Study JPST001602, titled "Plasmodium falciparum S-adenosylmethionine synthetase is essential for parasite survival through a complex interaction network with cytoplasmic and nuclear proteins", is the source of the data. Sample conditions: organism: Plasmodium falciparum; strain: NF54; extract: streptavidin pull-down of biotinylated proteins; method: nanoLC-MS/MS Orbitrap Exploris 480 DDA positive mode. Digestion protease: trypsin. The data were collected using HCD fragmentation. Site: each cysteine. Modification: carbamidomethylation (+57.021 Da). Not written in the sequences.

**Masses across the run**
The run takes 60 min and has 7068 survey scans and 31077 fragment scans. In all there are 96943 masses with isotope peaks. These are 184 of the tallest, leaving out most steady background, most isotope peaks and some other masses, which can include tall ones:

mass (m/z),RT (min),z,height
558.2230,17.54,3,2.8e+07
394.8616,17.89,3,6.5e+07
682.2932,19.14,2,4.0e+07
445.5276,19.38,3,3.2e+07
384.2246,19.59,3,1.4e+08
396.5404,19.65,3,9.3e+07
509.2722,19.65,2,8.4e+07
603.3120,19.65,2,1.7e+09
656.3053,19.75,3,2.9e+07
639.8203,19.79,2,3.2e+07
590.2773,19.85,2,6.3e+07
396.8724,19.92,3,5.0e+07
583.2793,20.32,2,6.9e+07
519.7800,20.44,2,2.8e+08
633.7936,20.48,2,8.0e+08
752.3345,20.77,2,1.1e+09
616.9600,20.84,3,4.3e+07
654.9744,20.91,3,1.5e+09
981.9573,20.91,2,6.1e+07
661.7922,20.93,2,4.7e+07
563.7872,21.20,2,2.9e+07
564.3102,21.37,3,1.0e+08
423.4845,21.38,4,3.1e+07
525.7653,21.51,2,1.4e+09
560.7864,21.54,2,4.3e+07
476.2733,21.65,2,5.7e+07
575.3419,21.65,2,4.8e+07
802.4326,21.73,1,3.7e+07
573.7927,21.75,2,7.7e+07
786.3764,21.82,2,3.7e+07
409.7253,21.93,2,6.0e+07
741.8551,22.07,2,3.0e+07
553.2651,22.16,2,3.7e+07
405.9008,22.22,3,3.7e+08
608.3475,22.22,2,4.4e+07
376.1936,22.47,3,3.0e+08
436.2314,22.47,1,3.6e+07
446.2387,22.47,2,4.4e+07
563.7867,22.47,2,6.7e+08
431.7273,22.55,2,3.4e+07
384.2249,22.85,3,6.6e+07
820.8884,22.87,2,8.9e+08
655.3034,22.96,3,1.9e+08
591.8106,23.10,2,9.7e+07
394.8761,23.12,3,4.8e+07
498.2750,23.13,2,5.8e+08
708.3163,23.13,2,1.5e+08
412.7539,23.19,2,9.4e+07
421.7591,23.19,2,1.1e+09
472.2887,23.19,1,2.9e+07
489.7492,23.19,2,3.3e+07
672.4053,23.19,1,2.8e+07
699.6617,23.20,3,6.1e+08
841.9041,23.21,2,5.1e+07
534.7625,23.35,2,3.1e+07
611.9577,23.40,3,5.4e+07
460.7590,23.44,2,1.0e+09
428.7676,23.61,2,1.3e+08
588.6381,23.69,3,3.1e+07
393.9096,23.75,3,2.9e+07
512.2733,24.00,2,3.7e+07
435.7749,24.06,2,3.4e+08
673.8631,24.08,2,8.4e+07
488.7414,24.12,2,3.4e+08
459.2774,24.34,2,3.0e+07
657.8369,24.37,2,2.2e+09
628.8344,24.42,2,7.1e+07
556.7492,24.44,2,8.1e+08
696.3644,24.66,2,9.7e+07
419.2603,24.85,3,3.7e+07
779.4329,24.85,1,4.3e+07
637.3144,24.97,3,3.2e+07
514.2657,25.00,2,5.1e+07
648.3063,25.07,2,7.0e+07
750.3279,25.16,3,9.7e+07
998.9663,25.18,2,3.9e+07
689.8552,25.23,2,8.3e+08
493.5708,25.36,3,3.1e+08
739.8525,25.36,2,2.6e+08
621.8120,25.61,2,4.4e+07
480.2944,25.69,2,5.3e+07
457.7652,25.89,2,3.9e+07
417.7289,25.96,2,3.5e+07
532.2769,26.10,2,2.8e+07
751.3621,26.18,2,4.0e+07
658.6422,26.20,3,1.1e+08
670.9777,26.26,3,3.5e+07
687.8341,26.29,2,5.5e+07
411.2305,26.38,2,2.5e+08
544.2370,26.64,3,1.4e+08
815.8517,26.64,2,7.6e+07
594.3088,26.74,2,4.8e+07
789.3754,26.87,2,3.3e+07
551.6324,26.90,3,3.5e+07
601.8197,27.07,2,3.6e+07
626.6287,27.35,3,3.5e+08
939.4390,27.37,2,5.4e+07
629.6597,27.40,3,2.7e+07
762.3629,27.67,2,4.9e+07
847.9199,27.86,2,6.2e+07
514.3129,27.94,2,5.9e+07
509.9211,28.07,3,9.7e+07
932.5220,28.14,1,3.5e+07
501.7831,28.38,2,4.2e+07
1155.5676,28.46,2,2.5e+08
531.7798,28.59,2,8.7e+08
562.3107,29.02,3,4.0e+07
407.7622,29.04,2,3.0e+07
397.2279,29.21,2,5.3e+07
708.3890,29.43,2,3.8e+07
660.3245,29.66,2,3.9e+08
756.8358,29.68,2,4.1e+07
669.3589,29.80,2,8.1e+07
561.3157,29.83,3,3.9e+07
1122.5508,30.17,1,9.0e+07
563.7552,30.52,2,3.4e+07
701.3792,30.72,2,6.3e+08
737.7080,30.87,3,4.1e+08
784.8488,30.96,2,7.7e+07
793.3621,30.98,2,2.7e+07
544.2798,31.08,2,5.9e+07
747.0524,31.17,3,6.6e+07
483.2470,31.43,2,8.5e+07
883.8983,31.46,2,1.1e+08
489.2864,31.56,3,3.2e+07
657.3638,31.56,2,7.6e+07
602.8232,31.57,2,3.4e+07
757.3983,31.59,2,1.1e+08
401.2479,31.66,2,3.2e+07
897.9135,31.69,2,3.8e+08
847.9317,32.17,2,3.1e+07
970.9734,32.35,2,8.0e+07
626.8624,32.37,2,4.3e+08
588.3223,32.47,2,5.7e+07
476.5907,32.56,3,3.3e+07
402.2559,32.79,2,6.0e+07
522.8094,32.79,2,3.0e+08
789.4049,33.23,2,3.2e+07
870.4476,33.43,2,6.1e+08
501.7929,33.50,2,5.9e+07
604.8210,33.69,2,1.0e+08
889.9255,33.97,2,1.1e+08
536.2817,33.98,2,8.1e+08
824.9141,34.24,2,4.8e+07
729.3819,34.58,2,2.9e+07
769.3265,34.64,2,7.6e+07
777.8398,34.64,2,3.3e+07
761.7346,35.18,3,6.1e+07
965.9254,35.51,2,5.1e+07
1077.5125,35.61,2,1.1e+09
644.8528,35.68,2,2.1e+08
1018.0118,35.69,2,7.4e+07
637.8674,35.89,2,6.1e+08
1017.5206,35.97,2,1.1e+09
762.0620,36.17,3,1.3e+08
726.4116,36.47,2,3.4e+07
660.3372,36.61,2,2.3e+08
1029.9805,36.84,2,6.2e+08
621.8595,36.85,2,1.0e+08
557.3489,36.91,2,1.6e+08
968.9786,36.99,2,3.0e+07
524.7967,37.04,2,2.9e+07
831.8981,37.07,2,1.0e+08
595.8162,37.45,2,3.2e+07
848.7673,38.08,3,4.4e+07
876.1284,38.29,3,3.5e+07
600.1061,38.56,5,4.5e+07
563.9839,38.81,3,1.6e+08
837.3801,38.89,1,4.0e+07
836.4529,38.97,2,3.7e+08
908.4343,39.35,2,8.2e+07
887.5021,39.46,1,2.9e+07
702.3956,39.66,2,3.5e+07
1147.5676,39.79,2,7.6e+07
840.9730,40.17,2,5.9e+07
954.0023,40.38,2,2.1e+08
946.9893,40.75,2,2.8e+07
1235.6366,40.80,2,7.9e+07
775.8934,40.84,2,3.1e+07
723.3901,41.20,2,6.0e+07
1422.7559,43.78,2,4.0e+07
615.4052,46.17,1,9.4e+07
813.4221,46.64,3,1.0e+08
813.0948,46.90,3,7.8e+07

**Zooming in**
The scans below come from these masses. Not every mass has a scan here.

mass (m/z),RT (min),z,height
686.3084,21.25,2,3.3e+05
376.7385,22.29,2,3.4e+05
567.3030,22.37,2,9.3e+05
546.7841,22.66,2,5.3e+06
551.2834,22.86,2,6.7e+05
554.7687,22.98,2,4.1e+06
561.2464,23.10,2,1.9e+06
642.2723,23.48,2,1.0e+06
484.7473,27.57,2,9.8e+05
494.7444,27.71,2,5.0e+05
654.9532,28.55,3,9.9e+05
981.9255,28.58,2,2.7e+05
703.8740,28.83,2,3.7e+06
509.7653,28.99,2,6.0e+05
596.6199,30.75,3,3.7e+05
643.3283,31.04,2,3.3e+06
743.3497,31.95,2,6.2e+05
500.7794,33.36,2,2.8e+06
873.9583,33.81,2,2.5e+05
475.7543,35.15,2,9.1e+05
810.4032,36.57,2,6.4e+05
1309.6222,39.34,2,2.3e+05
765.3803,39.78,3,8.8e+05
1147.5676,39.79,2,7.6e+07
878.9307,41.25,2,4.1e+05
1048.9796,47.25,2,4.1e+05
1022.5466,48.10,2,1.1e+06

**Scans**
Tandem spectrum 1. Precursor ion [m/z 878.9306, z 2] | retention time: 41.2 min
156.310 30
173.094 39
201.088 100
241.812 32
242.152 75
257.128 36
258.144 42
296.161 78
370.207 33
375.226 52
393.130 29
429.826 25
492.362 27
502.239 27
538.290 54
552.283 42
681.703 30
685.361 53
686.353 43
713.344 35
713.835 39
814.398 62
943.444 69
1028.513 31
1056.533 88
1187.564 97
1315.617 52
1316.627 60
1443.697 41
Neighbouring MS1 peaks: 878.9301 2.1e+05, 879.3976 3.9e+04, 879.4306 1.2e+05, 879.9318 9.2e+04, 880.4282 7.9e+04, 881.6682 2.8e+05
Top candidate: EALQQMIEEFYVEK
Match probability: 0.99
Annotation: 173.094 = a2 | 201.088 = b2 | 242.152 = LQ internal | 257.128 = QQ internal | 258.144 = y2-H2O | 296.161 = b3-H2O | 375.226 = y3 | 538.290 = y4 | 552.283 = b5-H2O | 685.361 = y5 | 713.344 = y11-H2O++ | 713.835 = y11-NH3++ | 814.398 = b7 | 943.444 = b8 | 1056.533 = y8 | 1187.564 = y9 | 1315.617 = y10 | 1316.627 = y10 iso1 | 1443.697 = y11

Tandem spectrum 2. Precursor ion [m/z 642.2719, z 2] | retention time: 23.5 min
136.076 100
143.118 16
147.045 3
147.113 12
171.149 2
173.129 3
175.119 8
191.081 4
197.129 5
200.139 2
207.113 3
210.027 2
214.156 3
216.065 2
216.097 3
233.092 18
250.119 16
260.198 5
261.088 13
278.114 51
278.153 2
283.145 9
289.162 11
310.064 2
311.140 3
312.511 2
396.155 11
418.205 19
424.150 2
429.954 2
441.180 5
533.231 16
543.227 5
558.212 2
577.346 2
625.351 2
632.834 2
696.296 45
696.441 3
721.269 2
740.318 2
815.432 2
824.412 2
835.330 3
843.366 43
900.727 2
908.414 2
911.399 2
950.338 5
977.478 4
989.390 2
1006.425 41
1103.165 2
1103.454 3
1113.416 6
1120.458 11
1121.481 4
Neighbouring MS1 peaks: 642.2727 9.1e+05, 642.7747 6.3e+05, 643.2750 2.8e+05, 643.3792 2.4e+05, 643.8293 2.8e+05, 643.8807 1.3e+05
Top candidate: YNYFYDENR
Match probability: 0.99
Annotation: 136.076 = imm. Y | 175.119 = y1 | 250.119 = a2 | 261.088 = b2-NH3 | 278.114 = b2 | 283.145 = YF-CO internal | 289.162 = y2 | 311.140 = YF internal | 418.205 = y3 | 424.150 = b3-NH3 | 441.180 = b3 | 533.231 = y4 | 696.296 = y5 | 843.366 = y6 | 1006.425 = y7 | 1103.454 = y8-NH3

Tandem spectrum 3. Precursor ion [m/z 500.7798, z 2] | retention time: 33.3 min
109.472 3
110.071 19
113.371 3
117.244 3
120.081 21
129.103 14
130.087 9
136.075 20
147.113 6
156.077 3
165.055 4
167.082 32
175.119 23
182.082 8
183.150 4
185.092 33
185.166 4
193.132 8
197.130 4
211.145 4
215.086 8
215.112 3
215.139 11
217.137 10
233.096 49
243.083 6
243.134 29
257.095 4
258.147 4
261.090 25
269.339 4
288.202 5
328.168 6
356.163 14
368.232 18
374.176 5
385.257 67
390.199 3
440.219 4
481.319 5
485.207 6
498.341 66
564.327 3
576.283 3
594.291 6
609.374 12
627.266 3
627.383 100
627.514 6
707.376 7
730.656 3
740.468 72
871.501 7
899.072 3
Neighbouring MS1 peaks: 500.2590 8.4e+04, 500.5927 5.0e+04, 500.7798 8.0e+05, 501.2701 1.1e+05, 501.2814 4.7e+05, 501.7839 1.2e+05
Top candidate: EMIELPLR
Match probability: 0.99
Annotation: 175.119 = y1 | 183.150 = LP-CO internal | 211.145 = LP internal | 215.139 = IE-CO internal | 233.096 = a2 | 243.083 = b2-H2O | 243.134 = IE internal | 261.090 = b2 | 288.202 = y2 | 356.163 = b3-H2O | 368.232 = y3-NH3 | 374.176 = b3 | 385.257 = y3 | 481.319 = y4-NH3 | 485.207 = b4-H2O | 498.341 = y4 | 609.374 = y5-H2O | 627.383 = y5 | 740.468 = y6 | 871.501 = y7

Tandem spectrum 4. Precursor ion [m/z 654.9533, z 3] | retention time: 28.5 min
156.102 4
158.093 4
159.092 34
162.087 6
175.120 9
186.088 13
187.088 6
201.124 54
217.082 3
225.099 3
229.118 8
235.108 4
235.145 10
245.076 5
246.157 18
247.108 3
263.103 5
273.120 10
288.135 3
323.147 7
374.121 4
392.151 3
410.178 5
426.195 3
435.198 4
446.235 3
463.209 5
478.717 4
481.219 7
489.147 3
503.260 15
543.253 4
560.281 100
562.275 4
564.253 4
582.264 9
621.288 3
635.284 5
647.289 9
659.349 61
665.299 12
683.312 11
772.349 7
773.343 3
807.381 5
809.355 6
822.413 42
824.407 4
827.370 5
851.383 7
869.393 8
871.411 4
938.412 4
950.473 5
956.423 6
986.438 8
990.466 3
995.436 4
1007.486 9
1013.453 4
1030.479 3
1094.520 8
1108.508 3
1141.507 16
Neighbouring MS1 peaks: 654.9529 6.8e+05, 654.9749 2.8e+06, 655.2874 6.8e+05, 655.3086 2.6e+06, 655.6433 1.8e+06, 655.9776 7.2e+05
Top candidate: DIFDEEDIDVHNNMEK
Match probability: 0.90
Annotation: 201.124 = a2 | 229.118 = b2 | 635.284 = y5 | 772.349 = y6 | 871.411 = y7 | 986.438 = y8
Likely co-fragmented peptide: NAHSATTWSGQYVGGAEAR, charge 3, m/z 654.98; its peaks: 175.120 = y1 | 186.088 = b2 | 246.157 = y2 | 323.147 = b3 | 410.178 = b4 | 446.235 = y4 | 481.219 = b5 | 503.260 = y5 | 560.281 = y6 | 582.264 = b6 | 659.349 = y7 | 683.312 = b7 | 822.413 = y8 | 869.393 = b8 | 950.473 = y9 | 956.423 = b9 | 1007.486 = y10 | 1094.520 = y11 | 1141.507 = b11

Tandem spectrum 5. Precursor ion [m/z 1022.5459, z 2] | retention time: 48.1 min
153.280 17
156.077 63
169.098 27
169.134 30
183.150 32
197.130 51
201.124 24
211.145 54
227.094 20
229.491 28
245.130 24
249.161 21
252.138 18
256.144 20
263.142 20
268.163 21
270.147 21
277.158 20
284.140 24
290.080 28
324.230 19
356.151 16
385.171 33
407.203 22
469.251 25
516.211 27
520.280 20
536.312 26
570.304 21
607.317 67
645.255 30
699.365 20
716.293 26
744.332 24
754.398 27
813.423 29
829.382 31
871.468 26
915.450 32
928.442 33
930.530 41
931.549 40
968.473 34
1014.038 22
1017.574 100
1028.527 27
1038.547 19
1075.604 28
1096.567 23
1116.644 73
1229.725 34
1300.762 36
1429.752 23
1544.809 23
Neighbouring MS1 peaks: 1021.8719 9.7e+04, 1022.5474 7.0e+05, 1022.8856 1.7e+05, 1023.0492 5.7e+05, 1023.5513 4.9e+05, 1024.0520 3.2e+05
Top candidate: VPATDMEALVSPLLSLMEK
Match probability: 0.99
Annotation: 169.134 = a2 | 197.130 = b2 | 252.138 = PAT-H2O internal | 268.163 = b3 | 270.147 = PAT internal | 324.230 = PLL internal | 407.203 = y3 | 520.280 = y4 | 607.317 = y5 | 645.255 = PATDME internal | 744.332 = b7 | 928.442 = b9 | 930.530 = y8 | 1014.038 = precursor-NH3++ | 1017.574 = y9 | 1116.644 = y10 | 1229.725 = y11 | 1300.762 = y12

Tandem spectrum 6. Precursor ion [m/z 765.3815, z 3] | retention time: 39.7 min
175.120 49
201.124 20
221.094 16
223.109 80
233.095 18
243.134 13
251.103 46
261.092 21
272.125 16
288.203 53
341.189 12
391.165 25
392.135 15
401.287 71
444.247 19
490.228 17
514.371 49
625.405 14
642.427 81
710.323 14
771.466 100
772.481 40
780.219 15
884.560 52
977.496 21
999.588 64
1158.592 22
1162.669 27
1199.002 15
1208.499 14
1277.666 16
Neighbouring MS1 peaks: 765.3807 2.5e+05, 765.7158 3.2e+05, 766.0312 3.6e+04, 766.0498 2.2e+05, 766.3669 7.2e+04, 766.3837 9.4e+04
Top candidate: SYGTVSTGYTDYDLEQIILR
Match probability: 0.99
Annotation: 175.120 = y1 | 201.124 = TV internal | 221.094 = YG internal | 223.109 = a2 | 233.095 = b2-H2O | 243.134 = LE internal | 251.103 = b2 | 288.203 = y2 | 391.165 = b4-H2O | 401.287 = y3 | 490.228 = b5-H2O | 514.371 = y4 | 625.405 = y5-NH3 | 642.427 = y5 | 771.466 = y6 | 884.560 = y7 | 999.588 = y8 | 1162.669 = y9 | 1277.666 = y10

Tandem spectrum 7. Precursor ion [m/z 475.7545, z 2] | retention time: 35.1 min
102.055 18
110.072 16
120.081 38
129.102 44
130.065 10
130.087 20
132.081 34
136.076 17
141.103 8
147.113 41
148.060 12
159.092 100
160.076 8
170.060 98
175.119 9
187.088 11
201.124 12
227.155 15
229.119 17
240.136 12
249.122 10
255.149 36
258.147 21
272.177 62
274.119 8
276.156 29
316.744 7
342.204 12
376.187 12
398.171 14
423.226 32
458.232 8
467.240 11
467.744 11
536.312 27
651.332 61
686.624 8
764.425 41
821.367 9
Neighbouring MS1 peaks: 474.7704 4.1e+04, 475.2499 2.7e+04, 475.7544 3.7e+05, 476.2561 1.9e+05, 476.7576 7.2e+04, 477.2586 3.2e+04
Top candidate: WIDIFEK
Match probability: 0.99
Annotation: 102.055 = imm. E | 120.081 = imm. F | 129.102 = y1-H2O | 130.087 = y1-NH3 | 147.113 = y1 | 159.092 = imm. W | 201.124 = ID-CO internal | 229.119 = ID internal | 258.147 = y2-H2O | 272.177 = a2 | 276.156 = y2 | 342.204 = IDI internal | 376.187 = DIF internal | 423.226 = y3 | 467.240 = precursor-NH3++ | 467.744 = precursor-NH3++ iso1 | 536.312 = y4 | 651.332 = y5 | 764.425 = y6

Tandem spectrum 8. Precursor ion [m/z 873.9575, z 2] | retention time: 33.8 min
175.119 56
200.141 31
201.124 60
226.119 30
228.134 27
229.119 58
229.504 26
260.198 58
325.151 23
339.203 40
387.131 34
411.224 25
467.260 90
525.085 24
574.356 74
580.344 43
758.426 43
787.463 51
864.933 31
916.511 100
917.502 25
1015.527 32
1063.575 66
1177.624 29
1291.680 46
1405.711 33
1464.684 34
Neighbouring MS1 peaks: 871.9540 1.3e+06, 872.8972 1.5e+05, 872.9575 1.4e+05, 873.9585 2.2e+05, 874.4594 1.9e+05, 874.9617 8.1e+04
Top candidate: LDINNNFENVNSIIK
Match probability: 0.99
Annotation: 200.141 = IN-CO internal | 201.124 = a2 | 228.134 = IN internal | 229.119 = b2 | 260.198 = y2 | 574.356 = y5 | 787.463 = y7 | 916.511 = y8 | 1063.575 = y9 | 1177.624 = y10 | 1291.680 = y11 | 1405.711 = y12

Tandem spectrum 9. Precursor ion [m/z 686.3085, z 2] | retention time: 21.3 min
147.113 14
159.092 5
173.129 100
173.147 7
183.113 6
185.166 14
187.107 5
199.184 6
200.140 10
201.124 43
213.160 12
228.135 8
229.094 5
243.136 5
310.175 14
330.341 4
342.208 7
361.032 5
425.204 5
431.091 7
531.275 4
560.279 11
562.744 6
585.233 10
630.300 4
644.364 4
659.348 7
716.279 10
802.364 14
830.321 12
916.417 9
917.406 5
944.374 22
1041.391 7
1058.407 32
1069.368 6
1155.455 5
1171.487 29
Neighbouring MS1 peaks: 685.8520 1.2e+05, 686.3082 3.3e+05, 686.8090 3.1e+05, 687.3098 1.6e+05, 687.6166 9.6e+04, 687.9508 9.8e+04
Top candidate: TVLNNNMCDYK
Match probability: 0.99
Annotation: 147.113 = y1 | 173.129 = a2 | 183.113 = b2-H2O | 185.166 = VL-CO internal | 200.140 = LN-CO internal | 201.124 = b2 | 213.160 = VL internal | 228.135 = LN internal | 229.094 = NN internal | 310.175 = y2 | 425.204 = y3 | 585.233 = y4 | 716.279 = y5 | 830.321 = y6 | 944.374 = y7 | 1041.391 = y8-NH3 | 1058.407 = y8 | 1171.487 = y9

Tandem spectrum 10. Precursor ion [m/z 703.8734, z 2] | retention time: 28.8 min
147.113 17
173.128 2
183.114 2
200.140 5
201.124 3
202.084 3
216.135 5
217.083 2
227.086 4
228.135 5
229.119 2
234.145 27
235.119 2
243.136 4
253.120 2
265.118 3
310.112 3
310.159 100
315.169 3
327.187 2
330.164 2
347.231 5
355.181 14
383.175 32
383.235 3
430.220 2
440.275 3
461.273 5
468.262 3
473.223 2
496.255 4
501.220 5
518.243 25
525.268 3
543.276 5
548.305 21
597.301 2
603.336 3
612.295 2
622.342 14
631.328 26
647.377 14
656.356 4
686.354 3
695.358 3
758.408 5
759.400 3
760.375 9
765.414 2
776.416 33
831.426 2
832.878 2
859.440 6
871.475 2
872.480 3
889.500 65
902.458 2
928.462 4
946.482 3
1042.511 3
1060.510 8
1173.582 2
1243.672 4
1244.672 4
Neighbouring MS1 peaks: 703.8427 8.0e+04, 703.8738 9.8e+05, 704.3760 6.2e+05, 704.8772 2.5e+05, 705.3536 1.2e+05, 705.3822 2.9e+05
Top candidate: YK(bio)IEVSNLSK
Match probability: 0.90
Annotation: 147.113 = y1 | 173.128 = LS-CO internal | 183.114 = LS-H2O internal | 200.140 = NL-CO internal | 201.124 = LS internal | 202.084 = SN internal | 216.135 = y2-H2O | 228.135 = NL internal | 229.119 = EV internal | 234.145 = y2 | 243.136 = IE internal | 315.169 = SNL internal | 347.231 = y3 | 430.220 = b5++ | 461.273 = y4 | 468.262 = K(bio)I internal | 501.220 = b2-NH3 | 518.243 = b2 | 548.305 = y5 | 603.336 = a3 | 622.342 = y9++ | 631.328 = b3 | 647.377 = y6 | 695.358 = precursor-NH3++ | 758.408 = y7-H2O | 760.375 = b4 | 776.416 = y7 | 859.440 = b5 | 872.480 = y8-NH3 | 889.500 = y8 | 928.462 = b6-H2O | 1042.511 = b7-H2O | 1060.510 = b7 | 1243.672 = y9 | 1244.672 = y9 iso1

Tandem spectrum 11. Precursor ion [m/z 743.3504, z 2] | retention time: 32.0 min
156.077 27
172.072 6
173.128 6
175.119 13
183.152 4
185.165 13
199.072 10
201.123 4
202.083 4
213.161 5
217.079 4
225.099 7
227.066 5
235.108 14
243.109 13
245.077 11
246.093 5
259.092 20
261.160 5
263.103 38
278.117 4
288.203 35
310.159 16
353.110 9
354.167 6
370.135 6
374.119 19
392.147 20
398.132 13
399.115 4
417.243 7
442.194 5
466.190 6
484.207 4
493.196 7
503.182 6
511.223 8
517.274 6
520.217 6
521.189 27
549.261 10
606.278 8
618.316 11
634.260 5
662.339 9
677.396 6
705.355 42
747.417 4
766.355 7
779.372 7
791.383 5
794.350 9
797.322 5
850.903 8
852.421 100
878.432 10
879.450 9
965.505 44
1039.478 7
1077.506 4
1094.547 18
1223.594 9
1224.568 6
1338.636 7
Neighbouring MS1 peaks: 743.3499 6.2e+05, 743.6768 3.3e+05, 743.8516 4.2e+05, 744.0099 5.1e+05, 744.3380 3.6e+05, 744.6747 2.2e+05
Top candidate: FDEEIFSTNDLR
Match probability: 0.99
Annotation: 175.119 = y1 | 227.066 = DE-H2O internal | 235.108 = a2 | 245.077 = DE internal | 259.092 = EE internal | 261.160 = IF internal | 263.103 = b2 | 288.203 = y2 | 374.119 = DEE internal | 392.147 = b3 | 493.196 = a4 | 503.182 = b4-H2O | 517.274 = y4 | 521.189 = b4 | 618.316 = y5 | 705.355 = y6 | 852.421 = y7 | 965.505 = y8 | 1094.547 = y9 | 1223.594 = y10 | 1338.636 = y11

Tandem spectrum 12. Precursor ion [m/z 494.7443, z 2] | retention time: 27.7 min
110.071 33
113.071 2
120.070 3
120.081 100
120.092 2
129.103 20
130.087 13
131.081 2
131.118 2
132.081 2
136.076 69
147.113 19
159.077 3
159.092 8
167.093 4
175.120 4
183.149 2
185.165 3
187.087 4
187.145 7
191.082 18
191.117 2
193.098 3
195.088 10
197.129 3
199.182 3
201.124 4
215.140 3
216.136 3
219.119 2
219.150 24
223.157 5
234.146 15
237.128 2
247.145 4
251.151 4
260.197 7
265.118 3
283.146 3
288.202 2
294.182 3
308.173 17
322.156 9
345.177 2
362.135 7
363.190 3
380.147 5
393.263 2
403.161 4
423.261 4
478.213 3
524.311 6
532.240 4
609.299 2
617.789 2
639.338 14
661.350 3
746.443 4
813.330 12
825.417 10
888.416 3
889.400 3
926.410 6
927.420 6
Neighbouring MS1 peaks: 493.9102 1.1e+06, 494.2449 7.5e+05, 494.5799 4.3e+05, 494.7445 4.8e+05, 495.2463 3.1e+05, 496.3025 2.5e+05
Top candidate: YWDTYLK
Match probability: 0.99
Annotation: 129.103 = y1-H2O | 130.087 = y1-NH3 | 136.076 = imm. Y | 147.113 = y1 | 159.092 = imm. W | 260.197 = y2 | 322.156 = a2 | 362.135 = DTY-H2O internal | 380.147 = DTY internal | 403.161 = WDT internal | 423.261 = y3 | 524.311 = y4 | 639.338 = y5 | 825.417 = y6

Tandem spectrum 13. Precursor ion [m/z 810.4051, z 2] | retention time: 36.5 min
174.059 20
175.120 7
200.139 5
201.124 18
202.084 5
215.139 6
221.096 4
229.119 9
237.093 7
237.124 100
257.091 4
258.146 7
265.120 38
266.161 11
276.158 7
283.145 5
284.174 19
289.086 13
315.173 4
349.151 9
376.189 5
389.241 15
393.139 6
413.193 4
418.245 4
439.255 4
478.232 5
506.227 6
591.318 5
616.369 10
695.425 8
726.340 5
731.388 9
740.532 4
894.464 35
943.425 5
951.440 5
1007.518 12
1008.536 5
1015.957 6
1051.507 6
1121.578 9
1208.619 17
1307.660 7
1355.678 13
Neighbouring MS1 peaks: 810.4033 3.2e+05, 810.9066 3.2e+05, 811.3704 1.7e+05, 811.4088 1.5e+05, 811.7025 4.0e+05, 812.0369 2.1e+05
Top candidate: TYFSNIYDNILEK
Match probability: 0.99
Annotation: 202.084 = SN internal | 237.124 = a2 | 258.146 = y2-H2O | 265.120 = b2 | 276.158 = y2 | 349.151 = FSN internal | 389.241 = y3 | 393.139 = YDN internal | 478.232 = SNIY internal | 506.227 = NIYD internal | 616.369 = y5 | 726.340 = b6 | 731.388 = y6 | 894.464 = y7 | 1121.578 = y9 | 1208.619 = y10 | 1355.678 = y11

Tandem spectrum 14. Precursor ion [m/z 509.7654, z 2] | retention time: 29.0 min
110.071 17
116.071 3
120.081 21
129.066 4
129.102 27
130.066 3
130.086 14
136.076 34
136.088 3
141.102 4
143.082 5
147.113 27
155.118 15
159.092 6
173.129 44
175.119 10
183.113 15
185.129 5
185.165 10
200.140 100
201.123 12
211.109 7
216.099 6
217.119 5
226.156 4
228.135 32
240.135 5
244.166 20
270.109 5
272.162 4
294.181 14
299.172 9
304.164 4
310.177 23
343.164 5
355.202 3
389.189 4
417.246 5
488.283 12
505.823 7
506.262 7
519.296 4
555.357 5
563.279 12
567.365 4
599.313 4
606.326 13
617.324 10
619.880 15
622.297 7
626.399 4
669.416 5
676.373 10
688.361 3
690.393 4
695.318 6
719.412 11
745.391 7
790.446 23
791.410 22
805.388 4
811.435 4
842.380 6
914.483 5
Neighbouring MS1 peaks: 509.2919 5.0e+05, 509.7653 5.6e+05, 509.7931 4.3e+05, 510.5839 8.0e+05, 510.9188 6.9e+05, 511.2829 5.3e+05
Top candidate: NLDLGPDFK
Match probability: 0.99
Annotation: 120.081 = imm. F | 129.102 = y1-H2O | 130.086 = y1-NH3 | 147.113 = y1 | 200.140 = a2 | 211.109 = b2-NH3 | 228.135 = b2 | 270.109 = GPD internal | 294.181 = y2 | 343.164 = b3 | 506.262 = y4 | 563.279 = y5 | 676.373 = y6
Likely co-fragmented peptide: NLALSFQPK, charge 2, m/z 509.29; its peaks: 244.166 = y2 | 299.172 = b3 | 519.296 = y4 | 606.326 = y5 | 719.412 = y6 | 790.446 = y7

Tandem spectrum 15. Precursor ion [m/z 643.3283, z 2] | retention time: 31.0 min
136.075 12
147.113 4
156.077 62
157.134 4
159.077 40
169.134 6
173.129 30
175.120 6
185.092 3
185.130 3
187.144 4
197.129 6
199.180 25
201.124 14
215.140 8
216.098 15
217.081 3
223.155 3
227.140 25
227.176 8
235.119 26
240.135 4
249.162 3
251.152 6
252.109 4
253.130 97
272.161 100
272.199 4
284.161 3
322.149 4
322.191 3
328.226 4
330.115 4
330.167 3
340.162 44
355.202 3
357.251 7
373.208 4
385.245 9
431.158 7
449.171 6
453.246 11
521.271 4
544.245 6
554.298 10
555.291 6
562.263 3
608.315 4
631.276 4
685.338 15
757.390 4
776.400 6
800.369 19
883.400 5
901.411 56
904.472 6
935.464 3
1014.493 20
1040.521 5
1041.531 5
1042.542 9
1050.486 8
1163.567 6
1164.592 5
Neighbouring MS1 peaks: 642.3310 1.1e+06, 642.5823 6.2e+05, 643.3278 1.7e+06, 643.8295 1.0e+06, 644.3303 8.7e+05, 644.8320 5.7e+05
Top candidate: SALITDMTISPH
Match probability: 0.99
Annotation: 156.077 = y1 | 157.134 = AL-CO internal | 159.077 = b2 | 173.129 = IS-CO internal | 185.092 = SP internal | 185.130 = AL internal | 187.144 = IT-CO internal | 197.129 = IT-H2O internal | 199.180 = LI-CO internal | 201.124 = IS internal | 215.140 = IT internal | 217.081 = TD internal | 227.176 = LI internal | 235.119 = y2-H2O | 253.130 = y2 | 272.161 = b3 | 322.149 = y3-H2O | 328.226 = LIT internal | 330.167 = ITD internal | 340.162 = y3 | 357.251 = a4 | 385.245 = b4 | 449.171 = TDMT internal | 453.246 = y4 | 554.298 = y5 | 555.291 = y10-H2O++ | 685.338 = y6 | 800.369 = y7 | 883.400 = y8-H2O | 901.411 = y8 | 1014.493 = y9

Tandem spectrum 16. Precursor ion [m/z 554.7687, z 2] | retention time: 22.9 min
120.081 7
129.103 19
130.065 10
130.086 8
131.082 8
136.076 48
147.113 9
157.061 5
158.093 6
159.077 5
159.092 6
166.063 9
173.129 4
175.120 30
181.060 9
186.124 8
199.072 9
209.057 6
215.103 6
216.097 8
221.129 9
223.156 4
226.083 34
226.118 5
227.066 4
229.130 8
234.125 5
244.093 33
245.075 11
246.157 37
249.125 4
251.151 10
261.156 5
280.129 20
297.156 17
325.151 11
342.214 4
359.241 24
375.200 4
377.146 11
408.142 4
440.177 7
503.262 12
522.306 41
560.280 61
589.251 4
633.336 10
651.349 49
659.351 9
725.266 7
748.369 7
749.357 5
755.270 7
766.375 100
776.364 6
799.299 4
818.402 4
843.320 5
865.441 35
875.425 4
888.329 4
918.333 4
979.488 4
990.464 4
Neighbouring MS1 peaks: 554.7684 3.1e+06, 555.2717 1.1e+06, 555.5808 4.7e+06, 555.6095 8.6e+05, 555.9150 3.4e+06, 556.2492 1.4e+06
Top candidate: ENVDEYLAR
Match probability: 0.99
Annotation: 136.076 = imm. Y | 158.093 = y1-NH3 | 175.120 = y1 | 215.103 = VD internal | 216.097 = a2 | 226.083 = b2-H2O | 227.066 = b2-NH3 | 229.130 = y2-NH3 | 244.093 = b2 | 245.075 = DE internal | 246.157 = y2 | 325.151 = b3-H2O | 342.214 = y3-NH3 | 359.241 = y3 | 408.142 = DEY internal | 440.177 = b4-H2O | 522.306 = y4 | 633.336 = y5-H2O | 651.349 = y5 | 748.369 = y6-H2O | 766.375 = y6 | 865.441 = y7 | 979.488 = y8

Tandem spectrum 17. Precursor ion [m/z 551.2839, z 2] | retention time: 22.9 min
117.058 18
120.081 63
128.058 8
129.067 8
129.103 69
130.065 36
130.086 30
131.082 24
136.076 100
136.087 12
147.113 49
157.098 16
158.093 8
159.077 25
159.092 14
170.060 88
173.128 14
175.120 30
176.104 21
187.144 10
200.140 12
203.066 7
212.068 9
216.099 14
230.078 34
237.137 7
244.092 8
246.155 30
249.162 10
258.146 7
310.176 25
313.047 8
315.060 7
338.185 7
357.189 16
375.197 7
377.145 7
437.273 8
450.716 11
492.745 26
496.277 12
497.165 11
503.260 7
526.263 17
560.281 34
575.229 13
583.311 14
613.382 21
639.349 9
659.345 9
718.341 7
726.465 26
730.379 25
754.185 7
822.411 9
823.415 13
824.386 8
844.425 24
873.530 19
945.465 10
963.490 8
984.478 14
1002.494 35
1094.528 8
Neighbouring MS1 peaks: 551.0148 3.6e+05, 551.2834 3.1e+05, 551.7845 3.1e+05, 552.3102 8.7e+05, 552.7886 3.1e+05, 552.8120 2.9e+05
Top candidate: VGTNFSSVYK
Match probability: 0.99
Annotation: 120.081 = imm. F | 129.103 = a2 | 130.086 = y1-NH3 | 131.082 = GT-CO internal | 136.076 = imm. Y | 147.113 = y1 | 157.098 = b2 | 159.077 = GT internal | 216.099 = TN internal | 258.146 = b3 | 310.176 = y2 | 492.745 = y9-H2O++ | 496.277 = y4 | 583.311 = y5 | 730.379 = y6 | 844.425 = y7 | 945.465 = y8 | 984.478 = y9-H2O | 1002.494 = y9

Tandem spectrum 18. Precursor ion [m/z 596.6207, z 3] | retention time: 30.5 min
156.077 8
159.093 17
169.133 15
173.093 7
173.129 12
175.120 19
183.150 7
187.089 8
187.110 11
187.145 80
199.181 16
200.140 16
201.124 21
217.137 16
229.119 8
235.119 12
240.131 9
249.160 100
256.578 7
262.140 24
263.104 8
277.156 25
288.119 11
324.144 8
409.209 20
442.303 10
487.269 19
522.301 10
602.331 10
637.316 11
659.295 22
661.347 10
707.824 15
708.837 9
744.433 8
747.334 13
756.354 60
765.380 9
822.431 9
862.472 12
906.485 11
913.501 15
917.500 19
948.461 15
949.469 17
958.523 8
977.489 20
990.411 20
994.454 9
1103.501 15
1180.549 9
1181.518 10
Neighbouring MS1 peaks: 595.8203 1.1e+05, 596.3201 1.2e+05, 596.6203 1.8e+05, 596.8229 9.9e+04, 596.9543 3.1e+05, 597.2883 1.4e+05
Top candidate: YLPPHWNDQDLFDK
Match probability: 0.99
Annotation: 159.093 = imm. W | 249.160 = a2 | 262.140 = y2 | 277.156 = b2 | 409.209 = y3 | 522.301 = y4 | 637.316 = y5 | 659.295 = y10++ | 707.824 = y11++ | 747.334 = y12-H2O++ | 756.354 = y12++ | 765.380 = y6 | 994.454 = y8 | 1180.549 = y9

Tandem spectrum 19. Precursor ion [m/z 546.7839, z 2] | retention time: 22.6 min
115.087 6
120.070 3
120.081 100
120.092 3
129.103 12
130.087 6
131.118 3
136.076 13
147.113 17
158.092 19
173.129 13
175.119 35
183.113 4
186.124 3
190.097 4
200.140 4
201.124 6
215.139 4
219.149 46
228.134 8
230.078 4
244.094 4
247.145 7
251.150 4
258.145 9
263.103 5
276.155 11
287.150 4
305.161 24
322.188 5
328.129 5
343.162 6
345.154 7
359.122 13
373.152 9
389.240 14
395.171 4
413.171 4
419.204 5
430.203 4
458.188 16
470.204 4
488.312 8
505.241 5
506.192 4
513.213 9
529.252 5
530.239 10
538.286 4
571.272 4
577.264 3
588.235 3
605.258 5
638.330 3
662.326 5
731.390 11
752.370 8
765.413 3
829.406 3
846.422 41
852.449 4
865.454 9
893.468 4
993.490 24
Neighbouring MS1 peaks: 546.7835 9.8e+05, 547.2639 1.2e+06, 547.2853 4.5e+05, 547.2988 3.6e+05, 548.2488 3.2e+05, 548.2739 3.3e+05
Top candidate: VFDNEVIEK
Match probability: 0.99
Annotation: 120.081 = imm. F | 129.103 = y1-H2O | 130.087 = y1-NH3 | 147.113 = y1 | 219.149 = a2 | 230.078 = DN internal | 244.094 = NE internal | 247.145 = b2 | 258.145 = y2-H2O | 263.103 = FD internal | 276.155 = y2 | 343.162 = NEV internal | 359.122 = DNE internal | 389.240 = y3 | 458.188 = DNEV internal | 488.312 = y4 | 506.192 = FDNE internal | 577.264 = a5 | 588.235 = b5-NH3 | 605.258 = b5 | 731.390 = y6 | 846.422 = y7 | 993.490 = y8

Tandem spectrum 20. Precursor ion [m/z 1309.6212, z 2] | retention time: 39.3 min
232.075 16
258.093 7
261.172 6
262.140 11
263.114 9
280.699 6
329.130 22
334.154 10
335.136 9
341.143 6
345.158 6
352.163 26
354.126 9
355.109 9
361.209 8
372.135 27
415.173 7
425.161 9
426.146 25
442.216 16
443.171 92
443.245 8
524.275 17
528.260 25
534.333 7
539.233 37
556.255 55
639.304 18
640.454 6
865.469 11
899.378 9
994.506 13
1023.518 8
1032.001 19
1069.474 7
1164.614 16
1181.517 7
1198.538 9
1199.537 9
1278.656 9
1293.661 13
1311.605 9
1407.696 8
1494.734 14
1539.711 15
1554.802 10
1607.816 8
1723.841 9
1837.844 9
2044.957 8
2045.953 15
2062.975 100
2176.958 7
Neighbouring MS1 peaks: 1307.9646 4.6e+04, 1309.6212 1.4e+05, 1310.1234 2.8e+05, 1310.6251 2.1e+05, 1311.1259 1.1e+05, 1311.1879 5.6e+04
Top candidate: NPCAIPQDDLSNEGIEIIDYVDK
Match probability: 0.99
Annotation: 232.075 = CA internal | 258.093 = PC internal | 262.140 = y2 | 329.130 = PCA internal | 341.143 = PQD internal | 345.158 = CAI internal | 354.126 = b3-H2O | 355.109 = b3-NH3 | 361.209 = y3 | 372.135 = b3 | 415.173 = a4 | 425.161 = b4-H2O | 426.146 = b4-NH3 | 443.171 = b4 | 524.275 = y4 | 528.260 = a5 | 539.233 = b5-NH3 | 556.255 = b5 | 639.304 = y5 | 865.469 = y7 | 994.506 = y8 | 1032.001 = y18++ | 1164.614 = y10 | 1293.661 = y11 | 1407.696 = y12 | 1494.734 = y13 | 1607.816 = y14 | 1837.844 = y16 | 2044.957 = y18-H2O | 2045.953 = y18-NH3 | 2062.975 = y18

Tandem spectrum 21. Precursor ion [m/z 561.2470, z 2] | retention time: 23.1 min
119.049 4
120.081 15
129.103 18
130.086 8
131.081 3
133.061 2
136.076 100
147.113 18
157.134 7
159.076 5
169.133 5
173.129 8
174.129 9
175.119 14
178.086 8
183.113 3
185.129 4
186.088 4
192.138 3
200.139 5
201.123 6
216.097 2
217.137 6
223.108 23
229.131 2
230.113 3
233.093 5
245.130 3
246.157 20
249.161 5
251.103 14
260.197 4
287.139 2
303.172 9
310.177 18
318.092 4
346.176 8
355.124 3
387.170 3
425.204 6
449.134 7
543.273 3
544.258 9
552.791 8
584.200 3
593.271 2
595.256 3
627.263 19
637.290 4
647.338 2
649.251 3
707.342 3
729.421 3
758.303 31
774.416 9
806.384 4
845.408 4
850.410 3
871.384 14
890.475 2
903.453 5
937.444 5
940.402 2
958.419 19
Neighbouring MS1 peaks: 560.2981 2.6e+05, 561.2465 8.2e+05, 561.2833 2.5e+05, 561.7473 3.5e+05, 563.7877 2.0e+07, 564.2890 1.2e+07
Top candidate: YSIMSDDYK
Match probability: 0.99
Annotation: 129.103 = y1-H2O | 130.086 = y1-NH3 | 136.076 = imm. Y | 147.113 = y1 | 173.129 = SI-CO internal | 183.113 = SI-H2O internal | 201.123 = SI internal | 217.137 = IM-CO internal | 223.108 = a2 | 233.093 = b2-H2O | 245.130 = IM internal | 251.103 = b2 | 310.177 = y2 | 318.092 = SDD internal | 346.176 = b3-H2O | 425.204 = y3 | 449.134 = MSDD internal | 627.263 = y5 | 758.303 = y6 | 871.384 = y7 | 940.402 = y8-H2O | 958.419 = y8

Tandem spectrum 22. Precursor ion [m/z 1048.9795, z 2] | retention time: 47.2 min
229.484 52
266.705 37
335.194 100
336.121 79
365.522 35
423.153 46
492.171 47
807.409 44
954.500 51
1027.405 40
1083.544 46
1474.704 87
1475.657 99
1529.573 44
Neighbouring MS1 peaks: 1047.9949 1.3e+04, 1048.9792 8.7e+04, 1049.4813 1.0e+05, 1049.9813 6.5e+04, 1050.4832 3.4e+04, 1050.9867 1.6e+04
Top candidate: DGYSSIDFEEFMEVITSK
Match probability: 0.90
Annotation: 335.194 = y3 | 336.121 = b3 | 423.153 = b4 | 492.171 = b5-H2O | 954.500 = y8 | 1083.544 = y9

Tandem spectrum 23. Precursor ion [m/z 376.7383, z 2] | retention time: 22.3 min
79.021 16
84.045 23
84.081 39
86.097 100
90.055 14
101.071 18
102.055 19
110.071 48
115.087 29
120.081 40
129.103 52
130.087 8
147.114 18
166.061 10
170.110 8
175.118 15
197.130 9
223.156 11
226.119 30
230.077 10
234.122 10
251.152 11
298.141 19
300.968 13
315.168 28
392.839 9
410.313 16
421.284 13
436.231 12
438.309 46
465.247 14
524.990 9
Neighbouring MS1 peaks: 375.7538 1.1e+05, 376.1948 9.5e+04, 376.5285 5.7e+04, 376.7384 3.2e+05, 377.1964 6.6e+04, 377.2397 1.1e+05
Top candidate: no reliable match

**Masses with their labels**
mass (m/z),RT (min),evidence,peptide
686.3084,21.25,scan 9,TVLNNNMCDYK
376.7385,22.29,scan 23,unknown
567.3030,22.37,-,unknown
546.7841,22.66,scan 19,VFDNEVIEK
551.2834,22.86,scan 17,VGTNFSSVYK
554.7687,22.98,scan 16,ENVDEYLAR
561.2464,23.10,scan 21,YSIMSDDYK
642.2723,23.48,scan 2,YNYFYDENR
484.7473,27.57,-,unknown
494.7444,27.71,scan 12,YWDTYLK
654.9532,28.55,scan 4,DIFDEEDIDVHNNMEK
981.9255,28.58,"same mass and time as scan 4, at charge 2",DIFDEEDIDVHNNMEK
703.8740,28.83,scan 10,YK(bio)IEVSNLSK
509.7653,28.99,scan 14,NLDLGPDFK
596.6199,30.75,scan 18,YLPPHWNDQDLFDK
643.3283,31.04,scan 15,SALITDMTISPH
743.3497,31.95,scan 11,FDEEIFSTNDLR
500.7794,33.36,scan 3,EMIELPLR
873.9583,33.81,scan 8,LDINNNFENVNSIIK
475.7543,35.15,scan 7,WIDIFEK
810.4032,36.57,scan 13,TYFSNIYDNILEK
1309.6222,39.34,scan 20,NPCAIPQDDLSNEGIEIIDYVDK
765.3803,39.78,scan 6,SYGTVSTGYTDYDLEQIILR
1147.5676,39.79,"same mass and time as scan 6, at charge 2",SYGTVSTGYTDYDLEQIILR
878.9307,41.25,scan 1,EALQQMIEEFYVEK
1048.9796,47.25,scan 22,DGYSSIDFEEFMEVITSK
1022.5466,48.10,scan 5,VPATDMEALVSPLLSLMEK